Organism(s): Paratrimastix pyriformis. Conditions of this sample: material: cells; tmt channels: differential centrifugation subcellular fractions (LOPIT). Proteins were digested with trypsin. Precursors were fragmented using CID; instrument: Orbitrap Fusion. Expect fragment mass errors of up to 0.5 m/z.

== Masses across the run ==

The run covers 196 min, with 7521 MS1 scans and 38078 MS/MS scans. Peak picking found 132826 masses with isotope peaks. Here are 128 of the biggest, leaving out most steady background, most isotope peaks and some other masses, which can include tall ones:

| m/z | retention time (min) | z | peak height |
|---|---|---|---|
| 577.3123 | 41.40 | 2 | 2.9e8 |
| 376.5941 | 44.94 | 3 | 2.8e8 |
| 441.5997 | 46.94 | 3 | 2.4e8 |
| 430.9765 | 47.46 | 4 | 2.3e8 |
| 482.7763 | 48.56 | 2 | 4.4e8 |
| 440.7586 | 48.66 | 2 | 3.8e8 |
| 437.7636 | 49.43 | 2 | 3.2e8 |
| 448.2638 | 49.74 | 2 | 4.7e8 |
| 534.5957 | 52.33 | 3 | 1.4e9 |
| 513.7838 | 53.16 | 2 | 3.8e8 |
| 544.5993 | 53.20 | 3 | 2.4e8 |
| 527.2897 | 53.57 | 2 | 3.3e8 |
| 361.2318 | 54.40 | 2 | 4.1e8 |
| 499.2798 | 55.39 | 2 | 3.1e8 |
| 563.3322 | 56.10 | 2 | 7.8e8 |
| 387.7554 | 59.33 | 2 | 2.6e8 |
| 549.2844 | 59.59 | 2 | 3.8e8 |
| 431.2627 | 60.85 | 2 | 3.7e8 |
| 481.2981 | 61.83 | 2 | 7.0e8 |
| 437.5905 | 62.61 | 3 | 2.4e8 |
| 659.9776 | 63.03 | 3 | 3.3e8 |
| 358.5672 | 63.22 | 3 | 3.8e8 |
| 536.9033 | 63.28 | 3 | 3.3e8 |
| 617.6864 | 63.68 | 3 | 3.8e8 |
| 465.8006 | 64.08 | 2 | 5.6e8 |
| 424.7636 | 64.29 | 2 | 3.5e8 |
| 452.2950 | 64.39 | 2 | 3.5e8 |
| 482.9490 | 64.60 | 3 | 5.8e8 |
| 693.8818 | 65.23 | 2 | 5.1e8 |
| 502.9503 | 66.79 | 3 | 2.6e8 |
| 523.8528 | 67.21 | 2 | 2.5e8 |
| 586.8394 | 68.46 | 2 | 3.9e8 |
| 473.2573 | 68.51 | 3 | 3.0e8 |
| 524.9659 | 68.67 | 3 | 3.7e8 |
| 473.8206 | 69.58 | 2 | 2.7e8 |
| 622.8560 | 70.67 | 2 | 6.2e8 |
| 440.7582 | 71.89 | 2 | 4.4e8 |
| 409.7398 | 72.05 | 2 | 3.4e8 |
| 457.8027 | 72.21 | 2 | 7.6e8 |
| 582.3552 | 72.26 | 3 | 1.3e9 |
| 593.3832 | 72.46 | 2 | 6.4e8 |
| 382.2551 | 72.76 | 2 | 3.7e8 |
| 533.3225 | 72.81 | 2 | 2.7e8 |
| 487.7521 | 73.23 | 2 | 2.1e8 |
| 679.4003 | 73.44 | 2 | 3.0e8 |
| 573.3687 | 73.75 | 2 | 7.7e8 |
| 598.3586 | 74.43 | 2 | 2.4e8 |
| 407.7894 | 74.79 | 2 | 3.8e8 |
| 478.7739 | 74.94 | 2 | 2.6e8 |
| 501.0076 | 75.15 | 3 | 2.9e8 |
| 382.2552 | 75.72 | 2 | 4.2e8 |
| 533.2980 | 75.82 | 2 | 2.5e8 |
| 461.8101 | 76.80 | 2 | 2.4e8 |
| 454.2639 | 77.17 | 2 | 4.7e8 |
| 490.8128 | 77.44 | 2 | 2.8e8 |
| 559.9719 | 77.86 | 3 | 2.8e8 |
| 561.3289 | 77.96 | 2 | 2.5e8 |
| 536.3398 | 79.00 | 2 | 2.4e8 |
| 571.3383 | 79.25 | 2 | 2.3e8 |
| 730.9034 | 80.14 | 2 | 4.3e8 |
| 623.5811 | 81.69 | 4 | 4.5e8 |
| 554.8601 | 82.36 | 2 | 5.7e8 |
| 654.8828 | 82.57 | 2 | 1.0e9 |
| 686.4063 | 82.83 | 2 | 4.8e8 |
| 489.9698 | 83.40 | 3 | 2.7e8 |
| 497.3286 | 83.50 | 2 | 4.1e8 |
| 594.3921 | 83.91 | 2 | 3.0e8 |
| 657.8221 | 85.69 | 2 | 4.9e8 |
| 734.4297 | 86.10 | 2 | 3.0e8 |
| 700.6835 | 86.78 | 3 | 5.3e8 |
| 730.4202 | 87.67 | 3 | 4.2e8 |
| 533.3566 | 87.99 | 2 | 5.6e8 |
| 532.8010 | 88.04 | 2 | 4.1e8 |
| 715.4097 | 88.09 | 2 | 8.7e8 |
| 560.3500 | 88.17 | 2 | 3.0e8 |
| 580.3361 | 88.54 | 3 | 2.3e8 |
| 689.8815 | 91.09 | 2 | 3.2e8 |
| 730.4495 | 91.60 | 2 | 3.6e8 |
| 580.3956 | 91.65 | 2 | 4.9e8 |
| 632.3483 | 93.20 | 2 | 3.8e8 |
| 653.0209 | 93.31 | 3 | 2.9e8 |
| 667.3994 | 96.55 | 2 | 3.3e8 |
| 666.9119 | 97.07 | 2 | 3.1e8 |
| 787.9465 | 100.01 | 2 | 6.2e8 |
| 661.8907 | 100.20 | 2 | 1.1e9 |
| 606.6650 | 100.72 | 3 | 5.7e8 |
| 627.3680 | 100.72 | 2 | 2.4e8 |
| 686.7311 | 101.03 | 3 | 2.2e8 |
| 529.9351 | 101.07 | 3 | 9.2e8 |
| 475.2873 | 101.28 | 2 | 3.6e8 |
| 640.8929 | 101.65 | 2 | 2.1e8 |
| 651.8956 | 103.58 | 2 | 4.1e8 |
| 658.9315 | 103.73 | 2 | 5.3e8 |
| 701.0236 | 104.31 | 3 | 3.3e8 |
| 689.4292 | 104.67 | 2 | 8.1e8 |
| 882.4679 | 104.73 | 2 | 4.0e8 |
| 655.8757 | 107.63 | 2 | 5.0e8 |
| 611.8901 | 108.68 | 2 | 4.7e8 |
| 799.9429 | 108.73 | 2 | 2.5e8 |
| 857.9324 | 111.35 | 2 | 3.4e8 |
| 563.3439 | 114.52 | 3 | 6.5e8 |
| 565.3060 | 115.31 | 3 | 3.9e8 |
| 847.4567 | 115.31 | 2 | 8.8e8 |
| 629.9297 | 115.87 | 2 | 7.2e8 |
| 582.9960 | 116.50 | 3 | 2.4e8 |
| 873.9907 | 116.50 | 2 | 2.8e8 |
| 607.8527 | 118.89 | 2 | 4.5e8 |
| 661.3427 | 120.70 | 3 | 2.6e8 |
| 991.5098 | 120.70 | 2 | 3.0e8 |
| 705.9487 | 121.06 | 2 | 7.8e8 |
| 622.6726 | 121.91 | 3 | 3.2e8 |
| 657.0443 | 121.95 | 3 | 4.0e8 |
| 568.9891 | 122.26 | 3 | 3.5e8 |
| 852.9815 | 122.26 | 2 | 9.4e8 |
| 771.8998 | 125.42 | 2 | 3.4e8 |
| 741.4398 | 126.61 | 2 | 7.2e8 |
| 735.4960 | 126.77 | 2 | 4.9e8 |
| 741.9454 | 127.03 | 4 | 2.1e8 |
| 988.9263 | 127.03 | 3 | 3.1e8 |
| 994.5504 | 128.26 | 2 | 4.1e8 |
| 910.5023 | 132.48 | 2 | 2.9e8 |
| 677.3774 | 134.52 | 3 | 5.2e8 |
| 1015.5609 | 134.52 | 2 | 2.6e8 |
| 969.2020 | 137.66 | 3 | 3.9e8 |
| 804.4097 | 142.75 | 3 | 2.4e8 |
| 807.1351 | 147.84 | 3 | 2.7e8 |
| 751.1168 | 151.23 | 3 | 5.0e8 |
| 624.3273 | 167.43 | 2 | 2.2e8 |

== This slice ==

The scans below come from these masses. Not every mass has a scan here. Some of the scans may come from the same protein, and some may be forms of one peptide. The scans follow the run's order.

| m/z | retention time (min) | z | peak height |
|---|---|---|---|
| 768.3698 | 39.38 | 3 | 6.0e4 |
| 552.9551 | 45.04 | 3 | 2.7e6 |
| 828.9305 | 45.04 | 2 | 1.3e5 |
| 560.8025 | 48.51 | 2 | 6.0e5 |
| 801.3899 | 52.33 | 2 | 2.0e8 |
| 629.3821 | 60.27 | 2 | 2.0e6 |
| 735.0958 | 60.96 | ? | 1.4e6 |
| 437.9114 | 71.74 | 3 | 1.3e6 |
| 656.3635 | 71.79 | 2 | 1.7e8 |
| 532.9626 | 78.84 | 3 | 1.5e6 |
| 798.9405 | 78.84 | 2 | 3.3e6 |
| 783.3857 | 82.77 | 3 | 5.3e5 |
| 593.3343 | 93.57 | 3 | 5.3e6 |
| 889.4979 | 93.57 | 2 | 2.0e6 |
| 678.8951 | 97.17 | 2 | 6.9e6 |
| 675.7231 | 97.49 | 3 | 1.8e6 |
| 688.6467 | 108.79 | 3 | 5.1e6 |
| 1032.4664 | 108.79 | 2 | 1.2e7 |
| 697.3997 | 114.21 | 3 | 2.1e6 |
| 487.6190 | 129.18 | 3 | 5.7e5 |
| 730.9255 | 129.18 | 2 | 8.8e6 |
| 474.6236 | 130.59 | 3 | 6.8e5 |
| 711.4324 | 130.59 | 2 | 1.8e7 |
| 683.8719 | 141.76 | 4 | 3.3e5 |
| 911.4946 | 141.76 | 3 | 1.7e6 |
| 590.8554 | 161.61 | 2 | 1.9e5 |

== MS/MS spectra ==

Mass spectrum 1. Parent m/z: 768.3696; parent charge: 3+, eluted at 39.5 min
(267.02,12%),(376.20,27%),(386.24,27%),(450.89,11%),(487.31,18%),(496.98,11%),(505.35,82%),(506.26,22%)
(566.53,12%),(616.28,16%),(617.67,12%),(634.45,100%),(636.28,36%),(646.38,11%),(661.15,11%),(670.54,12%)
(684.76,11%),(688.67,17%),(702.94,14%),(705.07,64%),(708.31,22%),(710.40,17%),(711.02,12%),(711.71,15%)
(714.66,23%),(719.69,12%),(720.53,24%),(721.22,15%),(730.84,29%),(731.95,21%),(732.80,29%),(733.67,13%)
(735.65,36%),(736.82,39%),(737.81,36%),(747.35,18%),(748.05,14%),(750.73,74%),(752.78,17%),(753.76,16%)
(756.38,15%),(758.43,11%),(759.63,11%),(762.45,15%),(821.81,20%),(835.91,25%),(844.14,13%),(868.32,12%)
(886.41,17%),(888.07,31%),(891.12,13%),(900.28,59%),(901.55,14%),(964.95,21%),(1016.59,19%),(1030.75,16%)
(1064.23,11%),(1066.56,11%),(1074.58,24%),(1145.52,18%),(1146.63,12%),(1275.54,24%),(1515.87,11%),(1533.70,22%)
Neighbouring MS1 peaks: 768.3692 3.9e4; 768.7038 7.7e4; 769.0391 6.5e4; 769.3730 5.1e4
Match: K(+229.16)EEAAEEEEEEHEEK(+229.16) 95%
From: DNA helicase (PAPYR_5678, A0ABQ8ULA4)
Peak annotations: y1 = 376.20, y4 2+ = 386.24, y5 2+ = 450.89, b2 = 487.31, y2 = 505.35, y2 isotope = 506.26, b3 = 616.28, y3 = 634.45, b5 = 758.43, parent-H2O 3+ = 762.45, b13-H2O 2+ = 891.12, y5 or b13 2+ = 900.28, b7 = 1016.59, b8 = 1145.52, b8 isotope = 1146.63

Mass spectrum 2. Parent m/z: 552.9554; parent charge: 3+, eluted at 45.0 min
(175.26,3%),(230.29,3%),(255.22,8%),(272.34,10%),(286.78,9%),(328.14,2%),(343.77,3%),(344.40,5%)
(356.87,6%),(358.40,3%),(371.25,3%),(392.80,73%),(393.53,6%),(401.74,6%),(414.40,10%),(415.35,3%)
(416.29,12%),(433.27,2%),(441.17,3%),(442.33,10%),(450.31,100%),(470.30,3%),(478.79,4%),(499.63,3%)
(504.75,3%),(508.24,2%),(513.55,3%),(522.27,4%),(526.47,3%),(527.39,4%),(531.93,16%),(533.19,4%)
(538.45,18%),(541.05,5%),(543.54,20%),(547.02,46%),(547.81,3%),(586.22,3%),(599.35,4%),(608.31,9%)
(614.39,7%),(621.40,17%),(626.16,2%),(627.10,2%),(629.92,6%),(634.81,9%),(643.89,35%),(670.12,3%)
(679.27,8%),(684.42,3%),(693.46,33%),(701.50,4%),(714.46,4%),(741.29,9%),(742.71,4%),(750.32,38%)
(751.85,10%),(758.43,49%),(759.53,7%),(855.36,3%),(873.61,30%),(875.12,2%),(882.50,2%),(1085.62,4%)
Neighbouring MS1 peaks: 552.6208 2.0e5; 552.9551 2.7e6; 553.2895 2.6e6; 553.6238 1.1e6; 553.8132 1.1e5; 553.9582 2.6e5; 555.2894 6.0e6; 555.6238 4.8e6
Match: (+229.16)-ADRPDDGSATAVPR 99%
From: Pollen coat oleosin-glycine rich protein (PAPYR_2885, A0ABQ8USG3)
Peak annotations: y1 = 175.26, y2-NH3 = 255.22, y2 or y5 2+ = 272.34, b3 2+ = 286.78, y3 = 371.25, b5 2+ = 392.80, b2 = 416.29, y4 = 442.33, b6 2+ = 450.31, b7 2+ = 478.79, b8 2+ = 522.27, y11 2+ = 543.54, parent-H2O 3+ = 547.02, b10 2+ = 608.31, y6 = 614.39, y12 2+ = 621.40, b11-H2O 2+ = 634.81, b11 2+ = 643.89, b12 2+ = 693.46, y7 = 701.50, y8 = 758.43, y8 isotope = 759.53, y9 = 873.61, b6-NH3 = 882.50, y11 = 1085.62

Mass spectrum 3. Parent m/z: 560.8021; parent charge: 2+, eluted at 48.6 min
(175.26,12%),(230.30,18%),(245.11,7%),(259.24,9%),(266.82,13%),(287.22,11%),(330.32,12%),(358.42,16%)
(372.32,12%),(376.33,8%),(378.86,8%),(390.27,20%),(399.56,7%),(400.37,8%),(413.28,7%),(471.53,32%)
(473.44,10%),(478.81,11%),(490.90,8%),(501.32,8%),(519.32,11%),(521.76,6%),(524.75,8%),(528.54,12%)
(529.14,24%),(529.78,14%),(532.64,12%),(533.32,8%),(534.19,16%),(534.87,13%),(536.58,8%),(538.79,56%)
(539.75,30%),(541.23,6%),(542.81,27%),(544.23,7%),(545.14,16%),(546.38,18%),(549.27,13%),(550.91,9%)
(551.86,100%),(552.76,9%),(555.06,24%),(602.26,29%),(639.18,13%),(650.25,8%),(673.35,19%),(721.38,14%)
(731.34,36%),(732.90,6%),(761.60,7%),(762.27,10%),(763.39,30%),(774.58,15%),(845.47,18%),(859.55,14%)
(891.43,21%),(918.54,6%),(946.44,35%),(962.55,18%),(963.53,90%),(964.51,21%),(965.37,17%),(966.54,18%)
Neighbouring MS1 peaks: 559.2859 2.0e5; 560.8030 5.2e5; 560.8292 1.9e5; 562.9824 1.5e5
Match: (+229.16)-QLMEQSR 85%
From: Zinc finger protein DZIP1 (PAPYR_6744, A0ABQ8UIG6)
Peak annotations: y1 = 175.26, y2-NH3 = 245.11, a1 = 330.32, b1 = 358.42, y3 = 390.27, b2 = 471.53, y4-H2O = 501.32, y4 = 519.32, parent-H2O 2+ = 551.86, b3 = 602.26, y5 = 650.25, b4 = 731.34, y6 = 763.39, b5 = 859.55, a6 = 918.54, b6 = 946.44

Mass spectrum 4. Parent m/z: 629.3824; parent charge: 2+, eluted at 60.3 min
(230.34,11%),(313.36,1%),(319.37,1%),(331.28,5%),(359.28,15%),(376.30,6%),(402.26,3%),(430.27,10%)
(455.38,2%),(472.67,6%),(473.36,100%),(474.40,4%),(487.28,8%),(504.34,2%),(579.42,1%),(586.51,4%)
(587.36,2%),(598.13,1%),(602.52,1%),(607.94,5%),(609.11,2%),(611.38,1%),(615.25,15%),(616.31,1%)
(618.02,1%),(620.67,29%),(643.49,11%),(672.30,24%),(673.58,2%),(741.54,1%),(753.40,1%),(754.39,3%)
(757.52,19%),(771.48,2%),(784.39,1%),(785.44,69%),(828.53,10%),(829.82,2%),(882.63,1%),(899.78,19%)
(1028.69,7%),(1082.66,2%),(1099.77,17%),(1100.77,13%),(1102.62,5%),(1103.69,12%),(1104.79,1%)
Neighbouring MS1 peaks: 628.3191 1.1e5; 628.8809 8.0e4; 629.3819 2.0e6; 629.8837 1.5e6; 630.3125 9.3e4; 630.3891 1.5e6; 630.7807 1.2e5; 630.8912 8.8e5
Match: (+229.16)-EAGQGIPK(+229.16) 99%
From: Pollen coat oleosin-glycine rich protein (PAPYR_2885, A0ABQ8USG3)
Peak annotations: a1 = 331.28, b1 = 359.28, y1 = 376.30, a2 = 402.26, b2 = 430.27, y2 = 473.36, y2 isotope = 474.40, b3 = 487.28, y3 = 586.51, b4 = 615.25, b4 isotope = 616.31, parent-H2O 2+ = 620.67, y4 = 643.49, b5 = 672.30, y5-NH3 = 754.39, a6 = 757.52, b6 = 785.44, y6 = 828.53

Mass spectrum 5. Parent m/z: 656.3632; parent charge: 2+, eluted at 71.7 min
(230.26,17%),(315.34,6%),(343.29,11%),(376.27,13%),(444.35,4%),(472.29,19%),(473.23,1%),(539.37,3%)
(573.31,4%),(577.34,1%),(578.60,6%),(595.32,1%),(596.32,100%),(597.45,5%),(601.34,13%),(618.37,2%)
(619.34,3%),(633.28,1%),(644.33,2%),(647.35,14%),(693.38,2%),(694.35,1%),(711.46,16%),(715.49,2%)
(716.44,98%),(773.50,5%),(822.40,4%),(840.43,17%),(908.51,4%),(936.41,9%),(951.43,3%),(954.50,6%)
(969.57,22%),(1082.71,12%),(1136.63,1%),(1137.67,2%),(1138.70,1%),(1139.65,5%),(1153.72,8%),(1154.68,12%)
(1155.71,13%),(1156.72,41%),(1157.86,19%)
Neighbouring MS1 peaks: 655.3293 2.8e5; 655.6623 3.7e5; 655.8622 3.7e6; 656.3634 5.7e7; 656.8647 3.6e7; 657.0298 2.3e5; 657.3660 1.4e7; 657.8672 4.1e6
Match: (+229.16)-LEEDGYK(+229.16) 99%
From: DNA helicase (PAPYR_5678, A0ABQ8ULA4)
Peak annotations: a1 = 315.34, b1 = 343.29, y1 = 376.27, a2 = 444.35, b2 = 472.29, b2 isotope = 473.23, y2 = 539.37, a3 = 573.31, y3 = 596.32, y3 isotope = 597.45, b3 = 601.34, parent-H2O 2+ = 647.35, y4-H2O = 693.38, y4 = 711.46, b4 = 716.44, b5 = 773.50, y5-H2O = 822.40, y5 = 840.43, a6 = 908.51, b6 = 936.41, y6-H2O = 951.43, y6 = 969.57

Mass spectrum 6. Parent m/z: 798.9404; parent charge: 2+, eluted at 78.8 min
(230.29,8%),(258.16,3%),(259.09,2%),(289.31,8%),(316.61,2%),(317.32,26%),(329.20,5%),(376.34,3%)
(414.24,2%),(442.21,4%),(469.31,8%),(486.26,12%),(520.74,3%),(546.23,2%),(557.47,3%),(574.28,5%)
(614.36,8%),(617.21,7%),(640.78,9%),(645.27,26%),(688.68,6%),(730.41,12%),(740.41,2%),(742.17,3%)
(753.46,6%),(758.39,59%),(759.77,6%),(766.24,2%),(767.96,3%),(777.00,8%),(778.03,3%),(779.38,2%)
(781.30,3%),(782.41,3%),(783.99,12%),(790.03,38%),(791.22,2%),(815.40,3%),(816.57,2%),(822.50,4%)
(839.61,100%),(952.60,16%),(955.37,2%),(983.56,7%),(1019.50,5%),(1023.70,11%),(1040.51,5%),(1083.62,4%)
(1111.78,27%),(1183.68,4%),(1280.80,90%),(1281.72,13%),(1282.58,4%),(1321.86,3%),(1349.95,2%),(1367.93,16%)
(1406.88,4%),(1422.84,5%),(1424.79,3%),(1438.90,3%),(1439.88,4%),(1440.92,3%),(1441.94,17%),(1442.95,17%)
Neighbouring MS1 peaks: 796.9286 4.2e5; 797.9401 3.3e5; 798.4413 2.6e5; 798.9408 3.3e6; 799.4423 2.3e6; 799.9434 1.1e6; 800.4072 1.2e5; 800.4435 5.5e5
Match: (+229.16)-SPC(+57.02)ALPQGAPITR 99%
From: Translation initiation factor 3 subunit M (PAPYR_6100, A0ABQ8UG81)
Peak annotations: y2-H2O = 258.16, a1 = 289.31, b1 = 317.32, b2 = 414.24, y4-NH3 = 469.31, y4 = 486.26, a3 = 546.23, y5 = 557.47, b3 = 574.28, y6 = 614.36, y12 2+ = 640.78, b4 = 645.27, a5 = 730.41, b5-H2O = 740.41, b5 = 758.39, parent-H2O 2+ = 790.03, y8-NH3 = 822.50, y8 = 839.61, y9 = 952.60, b7 = 983.56, y10 = 1023.70, b8 = 1040.51, a9 = 1083.62, b9 = 1111.78, y11 = 1183.68, y12 = 1280.80, y12 isotope = 1281.72, b11 = 1321.86, b12 = 1422.84

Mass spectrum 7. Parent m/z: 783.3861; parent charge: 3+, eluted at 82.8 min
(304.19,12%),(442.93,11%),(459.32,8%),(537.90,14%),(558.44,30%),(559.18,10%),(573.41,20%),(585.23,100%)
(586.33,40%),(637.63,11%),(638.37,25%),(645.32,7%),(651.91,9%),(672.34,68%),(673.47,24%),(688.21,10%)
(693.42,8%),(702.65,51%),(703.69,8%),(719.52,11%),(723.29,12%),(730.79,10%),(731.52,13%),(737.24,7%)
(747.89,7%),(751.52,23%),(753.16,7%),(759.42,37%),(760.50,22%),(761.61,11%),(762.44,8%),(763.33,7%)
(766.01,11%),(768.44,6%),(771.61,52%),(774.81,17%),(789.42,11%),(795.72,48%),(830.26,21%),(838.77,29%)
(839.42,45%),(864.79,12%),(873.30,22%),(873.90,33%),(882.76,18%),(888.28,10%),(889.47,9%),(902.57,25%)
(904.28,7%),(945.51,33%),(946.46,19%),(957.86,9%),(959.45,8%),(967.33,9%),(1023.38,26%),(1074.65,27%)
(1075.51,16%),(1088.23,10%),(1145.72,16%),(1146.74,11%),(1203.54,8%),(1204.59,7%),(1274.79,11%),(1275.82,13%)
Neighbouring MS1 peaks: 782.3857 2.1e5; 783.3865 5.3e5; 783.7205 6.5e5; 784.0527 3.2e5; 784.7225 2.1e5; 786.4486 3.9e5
Match: (+229.16)-TQVSGSLGDAEEGESSPALER 99%
From: Zinc finger protein DZIP1 (PAPYR_6744, A0ABQ8UIG6)
Peak annotations: y2 = 304.19, b2 = 459.32, y10 2+ = 537.90, b3 = 558.44, b10 2+ = 573.41, y5 = 585.23, y5 isotope = 586.33, b4 = 645.32, y6 = 672.34, y6 isotope = 673.47, b12-H2O 2+ = 693.42, b12 2+ = 702.65, b13 2+ = 730.79, y7 = 759.42, y7 isotope = 760.50, b6 = 789.42, b14 2+ = 795.72, b16 2+ = 882.76, b7 = 902.57, y9 = 945.51, y9 isotope = 946.46, b8 = 959.45, b19 2+ = 1023.38, b9 or y10 = 1074.65, b10 = 1145.72, b10 isotope = 1146.74, y11 = 1203.54, y11 isotope = 1204.59, b11 or y12 = 1274.79

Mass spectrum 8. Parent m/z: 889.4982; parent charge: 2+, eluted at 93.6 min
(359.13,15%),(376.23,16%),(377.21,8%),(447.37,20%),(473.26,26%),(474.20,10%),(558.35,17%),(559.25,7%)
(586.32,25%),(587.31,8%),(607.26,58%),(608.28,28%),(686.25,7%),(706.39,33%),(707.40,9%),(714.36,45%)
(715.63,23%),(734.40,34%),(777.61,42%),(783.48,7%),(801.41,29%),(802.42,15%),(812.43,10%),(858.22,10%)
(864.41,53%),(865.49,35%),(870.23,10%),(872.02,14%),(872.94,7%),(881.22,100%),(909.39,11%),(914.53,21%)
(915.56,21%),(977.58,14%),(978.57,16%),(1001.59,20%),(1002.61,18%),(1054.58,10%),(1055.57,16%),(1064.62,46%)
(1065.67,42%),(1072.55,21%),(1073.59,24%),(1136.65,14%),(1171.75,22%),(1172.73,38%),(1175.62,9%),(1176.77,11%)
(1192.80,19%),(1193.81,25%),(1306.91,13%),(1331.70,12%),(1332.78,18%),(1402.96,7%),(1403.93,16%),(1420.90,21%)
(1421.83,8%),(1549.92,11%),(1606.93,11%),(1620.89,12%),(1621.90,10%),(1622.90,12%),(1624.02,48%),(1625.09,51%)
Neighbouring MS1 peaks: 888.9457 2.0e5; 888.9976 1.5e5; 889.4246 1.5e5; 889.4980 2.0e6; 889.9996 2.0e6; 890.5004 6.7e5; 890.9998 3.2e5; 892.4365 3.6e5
Match: (+229.16)-ENLQSLSAVC(+57.02)AK(+229.16) 99%
From: Translation initiation factor 3 subunit M (PAPYR_6100, A0ABQ8UG81)
Peak annotations: b1 = 359.13, y1 = 376.23, y2 = 447.37, b2 = 473.26, b2 isotope = 474.20, a3 = 558.35, b3 = 586.32, b3 isotope = 587.31, y3 = 607.26, y3 isotope = 608.28, a4 = 686.25, y4 = 706.39, y4 isotope = 707.40, b4 = 714.36, y5 = 777.61, b5-H2O = 783.48, b5 = 801.41, b5 isotope = 802.42, y6 = 864.41, y6 isotope = 865.49, b6 = 914.53, y7 = 977.58, b7 = 1001.59, b8-H2O = 1054.58, b8-NH3 = 1055.57, y8 = 1064.62, b8 = 1072.55, b9 = 1171.75, y9-NH3 = 1175.62, b10 = 1331.70

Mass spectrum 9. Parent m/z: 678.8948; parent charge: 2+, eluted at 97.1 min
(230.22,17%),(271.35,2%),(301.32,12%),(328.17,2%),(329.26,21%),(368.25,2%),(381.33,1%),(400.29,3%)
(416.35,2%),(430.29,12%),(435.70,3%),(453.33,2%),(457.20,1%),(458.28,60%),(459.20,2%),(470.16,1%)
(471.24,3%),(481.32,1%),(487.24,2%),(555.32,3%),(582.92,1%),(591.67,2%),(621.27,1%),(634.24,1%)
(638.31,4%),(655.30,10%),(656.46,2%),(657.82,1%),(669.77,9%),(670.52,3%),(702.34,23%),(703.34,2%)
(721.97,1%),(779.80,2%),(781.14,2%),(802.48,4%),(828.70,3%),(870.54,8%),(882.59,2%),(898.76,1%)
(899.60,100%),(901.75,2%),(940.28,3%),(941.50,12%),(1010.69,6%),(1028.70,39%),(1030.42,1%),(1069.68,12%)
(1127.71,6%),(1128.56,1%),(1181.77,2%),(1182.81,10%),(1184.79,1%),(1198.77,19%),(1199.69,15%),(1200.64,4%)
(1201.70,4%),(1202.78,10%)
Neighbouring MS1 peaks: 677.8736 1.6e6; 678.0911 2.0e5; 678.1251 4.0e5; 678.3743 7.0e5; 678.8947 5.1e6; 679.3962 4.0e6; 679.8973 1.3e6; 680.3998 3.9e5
Match: (+229.16)-VEPFPAAQLR 99%
From: Pollen coat oleosin-glycine rich protein (PAPYR_2885, A0ABQ8USG3)
Peak annotations: a1 = 301.32, y6 2+ = 328.17, b1 = 329.26, y3 = 416.35, a2 = 430.29, b2 = 458.28, b2 isotope = 459.20, y4 = 487.24, b3 = 555.32, y6-NH3 = 638.31, y6 = 655.30, y6 isotope = 656.46, parent-H2O 2+ = 669.77, b4 = 702.34, b4 isotope = 703.34, y7 = 802.48, b6 = 870.54, y8-NH3 = 882.59, y8 = 899.60, b7 = 941.50, y9-H2O = 1010.69, y9 = 1028.70, b8 = 1069.68, b9 = 1182.81

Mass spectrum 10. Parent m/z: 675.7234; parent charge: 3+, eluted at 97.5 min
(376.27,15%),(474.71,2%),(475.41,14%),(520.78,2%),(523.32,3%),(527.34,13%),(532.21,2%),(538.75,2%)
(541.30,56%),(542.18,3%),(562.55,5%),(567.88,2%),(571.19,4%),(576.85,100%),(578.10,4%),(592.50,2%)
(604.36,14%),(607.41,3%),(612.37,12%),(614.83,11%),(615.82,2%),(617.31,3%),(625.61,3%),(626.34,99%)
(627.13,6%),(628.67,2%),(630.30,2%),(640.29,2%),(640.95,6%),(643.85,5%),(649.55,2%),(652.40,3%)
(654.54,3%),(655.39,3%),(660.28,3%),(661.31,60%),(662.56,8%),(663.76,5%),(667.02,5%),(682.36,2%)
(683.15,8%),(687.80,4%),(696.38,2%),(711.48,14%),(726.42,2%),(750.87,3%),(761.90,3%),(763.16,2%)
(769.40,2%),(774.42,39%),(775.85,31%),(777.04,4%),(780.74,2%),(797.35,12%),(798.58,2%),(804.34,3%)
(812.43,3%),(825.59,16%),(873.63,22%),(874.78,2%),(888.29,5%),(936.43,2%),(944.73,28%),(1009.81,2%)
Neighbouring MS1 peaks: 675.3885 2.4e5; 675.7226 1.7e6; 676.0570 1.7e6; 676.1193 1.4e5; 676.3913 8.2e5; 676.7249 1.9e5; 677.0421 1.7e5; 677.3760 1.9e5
Match: (+229.16)-VNQPEFHAVLGEVK(+229.16) 99%
From: DNA helicase (PAPYR_5678, A0ABQ8ULA4)
Peak annotations: y1 = 376.27, y2 = 475.41, y8 2+ or b7 2+ = 541.30, b3 = 571.19, b8 2+ = 576.85, y3 = 604.36, y9 2+ = 614.83, b9 2+ = 626.34, y4 = 661.31, b11 2+ = 711.48, y5 = 774.42, b12 2+ = 775.85, b5 = 797.35, b13 2+ = 825.59, y6 = 873.63, y6 isotope = 874.78, y7 = 944.73

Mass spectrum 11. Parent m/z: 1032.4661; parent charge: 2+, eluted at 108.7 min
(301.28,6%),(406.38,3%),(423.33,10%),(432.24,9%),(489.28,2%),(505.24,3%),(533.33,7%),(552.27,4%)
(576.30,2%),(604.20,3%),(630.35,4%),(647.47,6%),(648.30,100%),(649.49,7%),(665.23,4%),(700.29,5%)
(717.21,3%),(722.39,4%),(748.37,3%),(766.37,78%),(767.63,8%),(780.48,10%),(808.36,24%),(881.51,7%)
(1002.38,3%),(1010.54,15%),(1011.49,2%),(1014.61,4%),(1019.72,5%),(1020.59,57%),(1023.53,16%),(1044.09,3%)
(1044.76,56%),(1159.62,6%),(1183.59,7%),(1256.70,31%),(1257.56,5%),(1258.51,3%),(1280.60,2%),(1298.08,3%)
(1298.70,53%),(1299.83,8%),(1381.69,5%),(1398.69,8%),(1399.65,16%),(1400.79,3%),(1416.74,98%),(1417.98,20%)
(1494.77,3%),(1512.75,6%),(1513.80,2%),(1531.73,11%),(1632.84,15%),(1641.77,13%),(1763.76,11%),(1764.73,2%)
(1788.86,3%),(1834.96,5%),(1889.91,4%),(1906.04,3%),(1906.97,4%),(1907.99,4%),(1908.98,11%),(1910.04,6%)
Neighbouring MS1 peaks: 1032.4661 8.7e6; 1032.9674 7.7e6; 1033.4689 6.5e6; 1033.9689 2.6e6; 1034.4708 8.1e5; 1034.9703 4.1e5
Match: (+229.16)-AMTDC(+57.02)PDYDTLEFTR 99%
From: DNA helicase (PAPYR_5678, A0ABQ8ULA4)
Peak annotations: b1 = 301.28, y3-NH3 = 406.38, y3 = 423.33, b2 = 432.24, a3 = 505.24, b3 = 533.33, y4 = 552.27, b4-H2O = 630.35, y5-H2O = 647.47, b4 = 648.30, b4 isotope = 649.49, y6-H2O = 748.37, y6 or y12 2+ = 766.37, a5 = 780.48, b5 = 808.36, y7 = 881.51, b7-H2O = 1002.38, b7 = 1020.59, parent-H2O 2+ = 1023.53, y8 = 1044.76, y9 = 1159.62, b8 = 1183.59, y10 = 1256.70, y10 isotope = 1257.56, b9-H2O = 1280.60, b9 = 1298.70, b9 isotope = 1299.83, b10-H2O = 1381.69, y11-H2O = 1398.69, b10 = 1399.65, b10 isotope = 1400.79, y11 = 1416.74, b11-H2O = 1494.77, b11 = 1512.75, y12 = 1531.73, y13 = 1632.84, b12 = 1641.77, y14 = 1763.76, y14 isotope = 1764.73, b13 = 1788.86, b14 = 1889.91

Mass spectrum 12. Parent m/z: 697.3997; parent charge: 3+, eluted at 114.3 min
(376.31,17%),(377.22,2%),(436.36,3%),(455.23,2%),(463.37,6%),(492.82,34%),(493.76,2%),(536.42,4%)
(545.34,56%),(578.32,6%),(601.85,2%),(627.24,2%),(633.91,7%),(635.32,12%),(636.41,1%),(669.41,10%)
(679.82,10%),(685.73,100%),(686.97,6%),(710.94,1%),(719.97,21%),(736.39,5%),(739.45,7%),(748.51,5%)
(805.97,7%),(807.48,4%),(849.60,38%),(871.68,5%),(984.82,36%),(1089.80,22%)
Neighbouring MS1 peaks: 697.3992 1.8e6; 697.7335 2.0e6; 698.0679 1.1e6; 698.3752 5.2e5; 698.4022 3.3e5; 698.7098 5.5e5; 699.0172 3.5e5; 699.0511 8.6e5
Match: unassigned

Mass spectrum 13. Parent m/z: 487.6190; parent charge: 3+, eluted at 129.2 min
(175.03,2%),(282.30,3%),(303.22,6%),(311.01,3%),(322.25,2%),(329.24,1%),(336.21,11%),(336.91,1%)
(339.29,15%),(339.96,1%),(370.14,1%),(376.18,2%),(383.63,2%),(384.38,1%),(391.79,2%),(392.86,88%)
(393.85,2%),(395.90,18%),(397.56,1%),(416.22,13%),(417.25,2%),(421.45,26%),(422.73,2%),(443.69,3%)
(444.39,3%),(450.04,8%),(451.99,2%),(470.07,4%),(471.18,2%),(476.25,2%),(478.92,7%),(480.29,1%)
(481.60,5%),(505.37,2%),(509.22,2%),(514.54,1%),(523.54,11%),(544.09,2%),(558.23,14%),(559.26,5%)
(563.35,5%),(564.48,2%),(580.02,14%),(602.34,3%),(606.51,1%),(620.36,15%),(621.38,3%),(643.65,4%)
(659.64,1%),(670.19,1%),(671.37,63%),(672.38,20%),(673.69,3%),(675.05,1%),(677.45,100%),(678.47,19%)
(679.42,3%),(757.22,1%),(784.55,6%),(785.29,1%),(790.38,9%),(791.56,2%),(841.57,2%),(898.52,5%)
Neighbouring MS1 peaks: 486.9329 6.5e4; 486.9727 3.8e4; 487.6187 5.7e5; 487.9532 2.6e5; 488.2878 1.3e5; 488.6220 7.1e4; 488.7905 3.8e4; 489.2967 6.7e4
Match: (+229.16)-VN(+0.98)NLLGGFIQR 85%; (+229.16)-VNN(+0.98)LLGGFIQR 15%
From: DNA helicase (PAPYR_5678, A0ABQ8ULA4)
Peak annotations for the first candidate: y1 = 175.03, y4 2+ = 282.30, y2 = 303.22, b4 2+ = 336.21, y6 2+ = 339.29, b5 2+ = 392.86, y7 2+ = 395.90, y3 = 416.22, y3 isotope = 417.25, b6 2+ = 421.45, b2 = 444.39, b7 2+ = 450.04, b8 2+ = 523.54, b3 = 558.23, b3 isotope = 559.26, y4 = 563.35, y4 isotope = 564.48, b9 2+ = 580.02, y5 = 620.36, y5 isotope = 621.38, b4 = 671.37, b4 isotope = 672.38, y6 = 677.45, y6 isotope = 678.47, b5 = 784.55, y7 = 790.38, y7 isotope = 791.56, b7 = 898.52

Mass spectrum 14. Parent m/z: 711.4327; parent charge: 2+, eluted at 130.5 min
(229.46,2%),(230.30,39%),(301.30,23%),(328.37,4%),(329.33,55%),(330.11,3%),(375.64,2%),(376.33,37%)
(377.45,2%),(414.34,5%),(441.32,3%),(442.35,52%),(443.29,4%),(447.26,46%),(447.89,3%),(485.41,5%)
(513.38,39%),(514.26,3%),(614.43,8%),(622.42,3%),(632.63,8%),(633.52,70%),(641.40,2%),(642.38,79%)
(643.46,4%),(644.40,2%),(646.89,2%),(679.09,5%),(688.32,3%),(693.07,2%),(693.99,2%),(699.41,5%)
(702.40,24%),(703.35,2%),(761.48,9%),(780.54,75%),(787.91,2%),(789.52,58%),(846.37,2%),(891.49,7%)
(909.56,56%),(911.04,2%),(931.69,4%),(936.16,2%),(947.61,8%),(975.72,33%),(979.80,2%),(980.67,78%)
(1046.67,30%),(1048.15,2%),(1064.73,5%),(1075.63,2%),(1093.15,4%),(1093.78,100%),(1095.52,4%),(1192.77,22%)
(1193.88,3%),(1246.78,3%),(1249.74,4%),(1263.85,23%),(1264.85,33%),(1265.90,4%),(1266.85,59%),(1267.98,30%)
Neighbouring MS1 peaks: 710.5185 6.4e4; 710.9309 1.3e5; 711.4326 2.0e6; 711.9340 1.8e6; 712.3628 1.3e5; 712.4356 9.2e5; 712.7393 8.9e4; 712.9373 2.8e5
Match: (+229.16)-VLAEFWAK(+229.16) 99%
From: DNA helicase (PAPYR_5678, A0ABQ8ULA4)
Peak annotations: a1 = 301.30, b1 = 329.33, y1 = 376.33, y1 isotope = 377.45, a2 = 414.34, b2 = 442.35, b2 isotope = 443.29, y2 = 447.26, a3 = 485.41, b3 = 513.38, b3 isotope = 514.26, a4 = 614.43, y3 = 633.52, b4 = 642.38, b4 isotope = 643.46, parent-H2O 2+ = 702.40, a5 = 761.48, y4 = 780.54, b5 = 789.52, y5-H2O = 891.49, y5 = 909.56, a6 = 947.61, b6 = 975.72, y6 = 980.67, b7 = 1046.67, y7-H2O = 1075.63, y7 = 1093.78

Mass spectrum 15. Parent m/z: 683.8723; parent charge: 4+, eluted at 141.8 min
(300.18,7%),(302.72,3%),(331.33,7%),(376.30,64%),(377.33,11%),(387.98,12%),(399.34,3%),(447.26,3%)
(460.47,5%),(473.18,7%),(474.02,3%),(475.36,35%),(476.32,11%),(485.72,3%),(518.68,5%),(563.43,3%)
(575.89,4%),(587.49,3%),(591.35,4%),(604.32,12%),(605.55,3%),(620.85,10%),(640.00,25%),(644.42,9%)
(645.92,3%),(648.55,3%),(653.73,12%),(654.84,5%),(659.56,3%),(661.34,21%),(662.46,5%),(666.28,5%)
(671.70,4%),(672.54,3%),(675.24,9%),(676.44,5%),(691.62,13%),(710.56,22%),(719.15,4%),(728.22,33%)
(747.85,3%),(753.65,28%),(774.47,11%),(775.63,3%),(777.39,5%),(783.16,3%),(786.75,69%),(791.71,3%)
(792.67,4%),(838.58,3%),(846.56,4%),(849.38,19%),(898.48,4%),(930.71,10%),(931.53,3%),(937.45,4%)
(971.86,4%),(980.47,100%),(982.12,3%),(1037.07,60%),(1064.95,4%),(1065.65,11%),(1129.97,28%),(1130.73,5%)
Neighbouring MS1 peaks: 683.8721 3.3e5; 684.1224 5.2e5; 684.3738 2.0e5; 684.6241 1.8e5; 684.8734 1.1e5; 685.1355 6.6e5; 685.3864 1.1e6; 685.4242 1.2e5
Against scan 10, the neutral mass is about 707.31 Da heavier. Recurring here: that scan's y1, y2, y3, y4 and y5. Shifted by that mass, divided by the ion's charge: that scan's b8 2+ to 930.71 (b13 2+ here), b9 2+ to 980.47 (b14 2+ here), b12 2+ to 1129.97 (b17 2+ here).
Match: (+229.16)-WFLTC(+57.02)VNQPEFHAVLGEVK(+229.16) 99%
From: DNA helicase (PAPYR_5678, A0ABQ8ULA4)
Peak annotations: y3 2+ = 302.72, y1 = 376.30, y1 isotope = 377.33, y5 2+ = 387.98, y2 = 475.36, y2 isotope = 476.32, b2 = 563.43, y3 = 604.32, b8 2+ = 640.00, y4-NH3 = 644.42, y4 = 661.34, y4 isotope = 662.46, y11 2+ = 728.22, y5 = 774.47, y5 isotope = 775.63, b4 = 777.39, y13 2+ = 849.38, y14 2+ = 898.48, b13 2+ = 930.71, b5 = 937.45, b14 2+ = 980.47, b17 2+ = 1129.97

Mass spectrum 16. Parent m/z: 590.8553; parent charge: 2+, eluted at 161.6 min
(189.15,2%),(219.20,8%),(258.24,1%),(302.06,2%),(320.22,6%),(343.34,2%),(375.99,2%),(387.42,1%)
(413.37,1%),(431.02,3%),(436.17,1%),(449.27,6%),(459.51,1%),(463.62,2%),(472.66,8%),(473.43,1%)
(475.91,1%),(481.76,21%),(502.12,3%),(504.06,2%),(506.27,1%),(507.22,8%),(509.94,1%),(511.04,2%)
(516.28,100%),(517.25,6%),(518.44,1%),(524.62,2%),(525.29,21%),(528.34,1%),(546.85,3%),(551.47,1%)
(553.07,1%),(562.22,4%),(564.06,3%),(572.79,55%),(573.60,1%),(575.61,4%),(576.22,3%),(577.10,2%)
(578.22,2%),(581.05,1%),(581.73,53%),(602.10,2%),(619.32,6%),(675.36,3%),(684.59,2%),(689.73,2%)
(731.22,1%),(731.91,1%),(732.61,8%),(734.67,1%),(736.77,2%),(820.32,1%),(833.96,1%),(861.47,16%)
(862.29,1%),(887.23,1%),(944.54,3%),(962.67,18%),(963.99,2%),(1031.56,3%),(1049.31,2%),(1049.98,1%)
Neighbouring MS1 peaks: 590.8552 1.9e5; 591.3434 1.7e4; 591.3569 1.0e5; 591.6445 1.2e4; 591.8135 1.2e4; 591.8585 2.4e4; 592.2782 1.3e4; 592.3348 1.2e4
Match: (+229.16)-LYLLETSL 99%
From: Pollen coat oleosin-glycine rich protein (PAPYR_2885, A0ABQ8USG3)
Peak annotations: y2 = 219.20, y3 = 320.22, b1 = 343.34, y4 = 449.27, y5 = 562.22, parent-H2O 2+ = 581.73, b3 = 619.32, y6 = 675.36, b4 = 732.61, b5 = 861.47, b5 isotope = 862.29, b6-H2O = 944.54, b6 = 962.67, b7-H2O = 1031.56

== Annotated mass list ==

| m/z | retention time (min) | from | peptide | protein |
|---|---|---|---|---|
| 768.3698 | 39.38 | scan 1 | K(+229.16)EEAAEEEEEEHEEK(+229.16) | DNA helicase (A0ABQ8ULA4) |
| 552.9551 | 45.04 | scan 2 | (+229.16)-ADRPDDGSATAVPR | Pollen coat oleosin-glycine rich protein (A0ABQ8USG3) |
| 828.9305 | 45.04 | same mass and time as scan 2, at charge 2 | (+229.16)-ADRPDDGSATAVPR | Pollen coat oleosin-glycine rich protein (A0ABQ8USG3) |
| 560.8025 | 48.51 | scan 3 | (+229.16)-QLMEQSR | Zinc finger protein DZIP1 (A0ABQ8UIG6) |
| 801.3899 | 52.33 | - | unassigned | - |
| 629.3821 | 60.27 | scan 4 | (+229.16)-EAGQGIPK(+229.16) | Pollen coat oleosin-glycine rich protein (A0ABQ8USG3) |
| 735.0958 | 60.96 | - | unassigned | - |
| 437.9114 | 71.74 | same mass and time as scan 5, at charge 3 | (+229.16)-LEEDGYK(+229.16) | DNA helicase (A0ABQ8ULA4) |
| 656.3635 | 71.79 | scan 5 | (+229.16)-LEEDGYK(+229.16) | DNA helicase (A0ABQ8ULA4) |
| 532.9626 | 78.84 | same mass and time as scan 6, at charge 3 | (+229.16)-SPC(+57.02)ALPQGAPITR | Translation initiation factor 3 subunit M (A0ABQ8UG81) |
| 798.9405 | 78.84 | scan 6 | (+229.16)-SPC(+57.02)ALPQGAPITR | Translation initiation factor 3 subunit M (A0ABQ8UG81) |
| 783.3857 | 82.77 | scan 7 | (+229.16)-TQVSGSLGDAEEGESSPALER | Zinc finger protein DZIP1 (A0ABQ8UIG6) |
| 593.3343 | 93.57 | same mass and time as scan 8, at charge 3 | (+229.16)-ENLQSLSAVC(+57.02)AK(+229.16) | Translation initiation factor 3 subunit M (A0ABQ8UG81) |
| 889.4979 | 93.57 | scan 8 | (+229.16)-ENLQSLSAVC(+57.02)AK(+229.16) | Translation initiation factor 3 subunit M (A0ABQ8UG81) |
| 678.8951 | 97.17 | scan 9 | (+229.16)-VEPFPAAQLR | Pollen coat oleosin-glycine rich protein (A0ABQ8USG3) |
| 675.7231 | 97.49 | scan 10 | (+229.16)-VNQPEFHAVLGEVK(+229.16) | DNA helicase (A0ABQ8ULA4) |
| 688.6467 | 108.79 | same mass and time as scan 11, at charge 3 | (+229.16)-AMTDC(+57.02)PDYDTLEFTR | DNA helicase (A0ABQ8ULA4) |
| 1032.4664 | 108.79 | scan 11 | (+229.16)-AMTDC(+57.02)PDYDTLEFTR | DNA helicase (A0ABQ8ULA4) |
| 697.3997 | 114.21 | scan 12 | unassigned | - |
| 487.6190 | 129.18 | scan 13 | (+229.16)-VN(+0.98)NLLGGFIQR (site uncertain) | DNA helicase (A0ABQ8ULA4) |
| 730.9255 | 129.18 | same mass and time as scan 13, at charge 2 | (+229.16)-VN(+0.98)NLLGGFIQR (site uncertain) | DNA helicase (A0ABQ8ULA4) |
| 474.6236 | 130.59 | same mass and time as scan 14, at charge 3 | (+229.16)-VLAEFWAK(+229.16) | DNA helicase (A0ABQ8ULA4) |
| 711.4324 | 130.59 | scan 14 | (+229.16)-VLAEFWAK(+229.16) | DNA helicase (A0ABQ8ULA4) |
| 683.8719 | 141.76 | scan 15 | (+229.16)-WFLTC(+57.02)VNQPEFHAVLGEVK(+229.16) | DNA helicase (A0ABQ8ULA4) |
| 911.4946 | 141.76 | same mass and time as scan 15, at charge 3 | (+229.16)-WFLTC(+57.02)VNQPEFHAVLGEVK(+229.16) | DNA helicase (A0ABQ8ULA4) |
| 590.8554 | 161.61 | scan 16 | (+229.16)-LYLLETSL | Pollen coat oleosin-glycine rich protein (A0ABQ8USG3) |

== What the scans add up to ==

- Scans 1, 5, 10, 11, 13, 14 and 15: 7 peptides of DNA helicase (PAPYR_5678, A0ABQ8ULA4). These scans cover residues 1091-1109, 1147-1161, 1195-1209, 1230-1240 and 1277-1291 of its 1495 residues.
- Scans 2, 4, 9 and 16: 4 peptides of Pollen coat oleosin-glycine rich protein (PAPYR_2885, A0ABQ8USG3). These scans cover residues 307-314, 323-332, 394-401 and 445-458 of its 2351 residues.
- Scans 3 and 7: 2 peptides of Zinc finger protein DZIP1 (PAPYR_6744, A0ABQ8UIG6). These scans cover residues 279-299 and 433-439 of its 1087 residues.
- Scans 6 and 8: 2 peptides of Translation initiation factor 3 subunit M (PAPYR_6100, A0ABQ8UG81). These scans cover residues 62-74 and 89-100 of its 116 residues.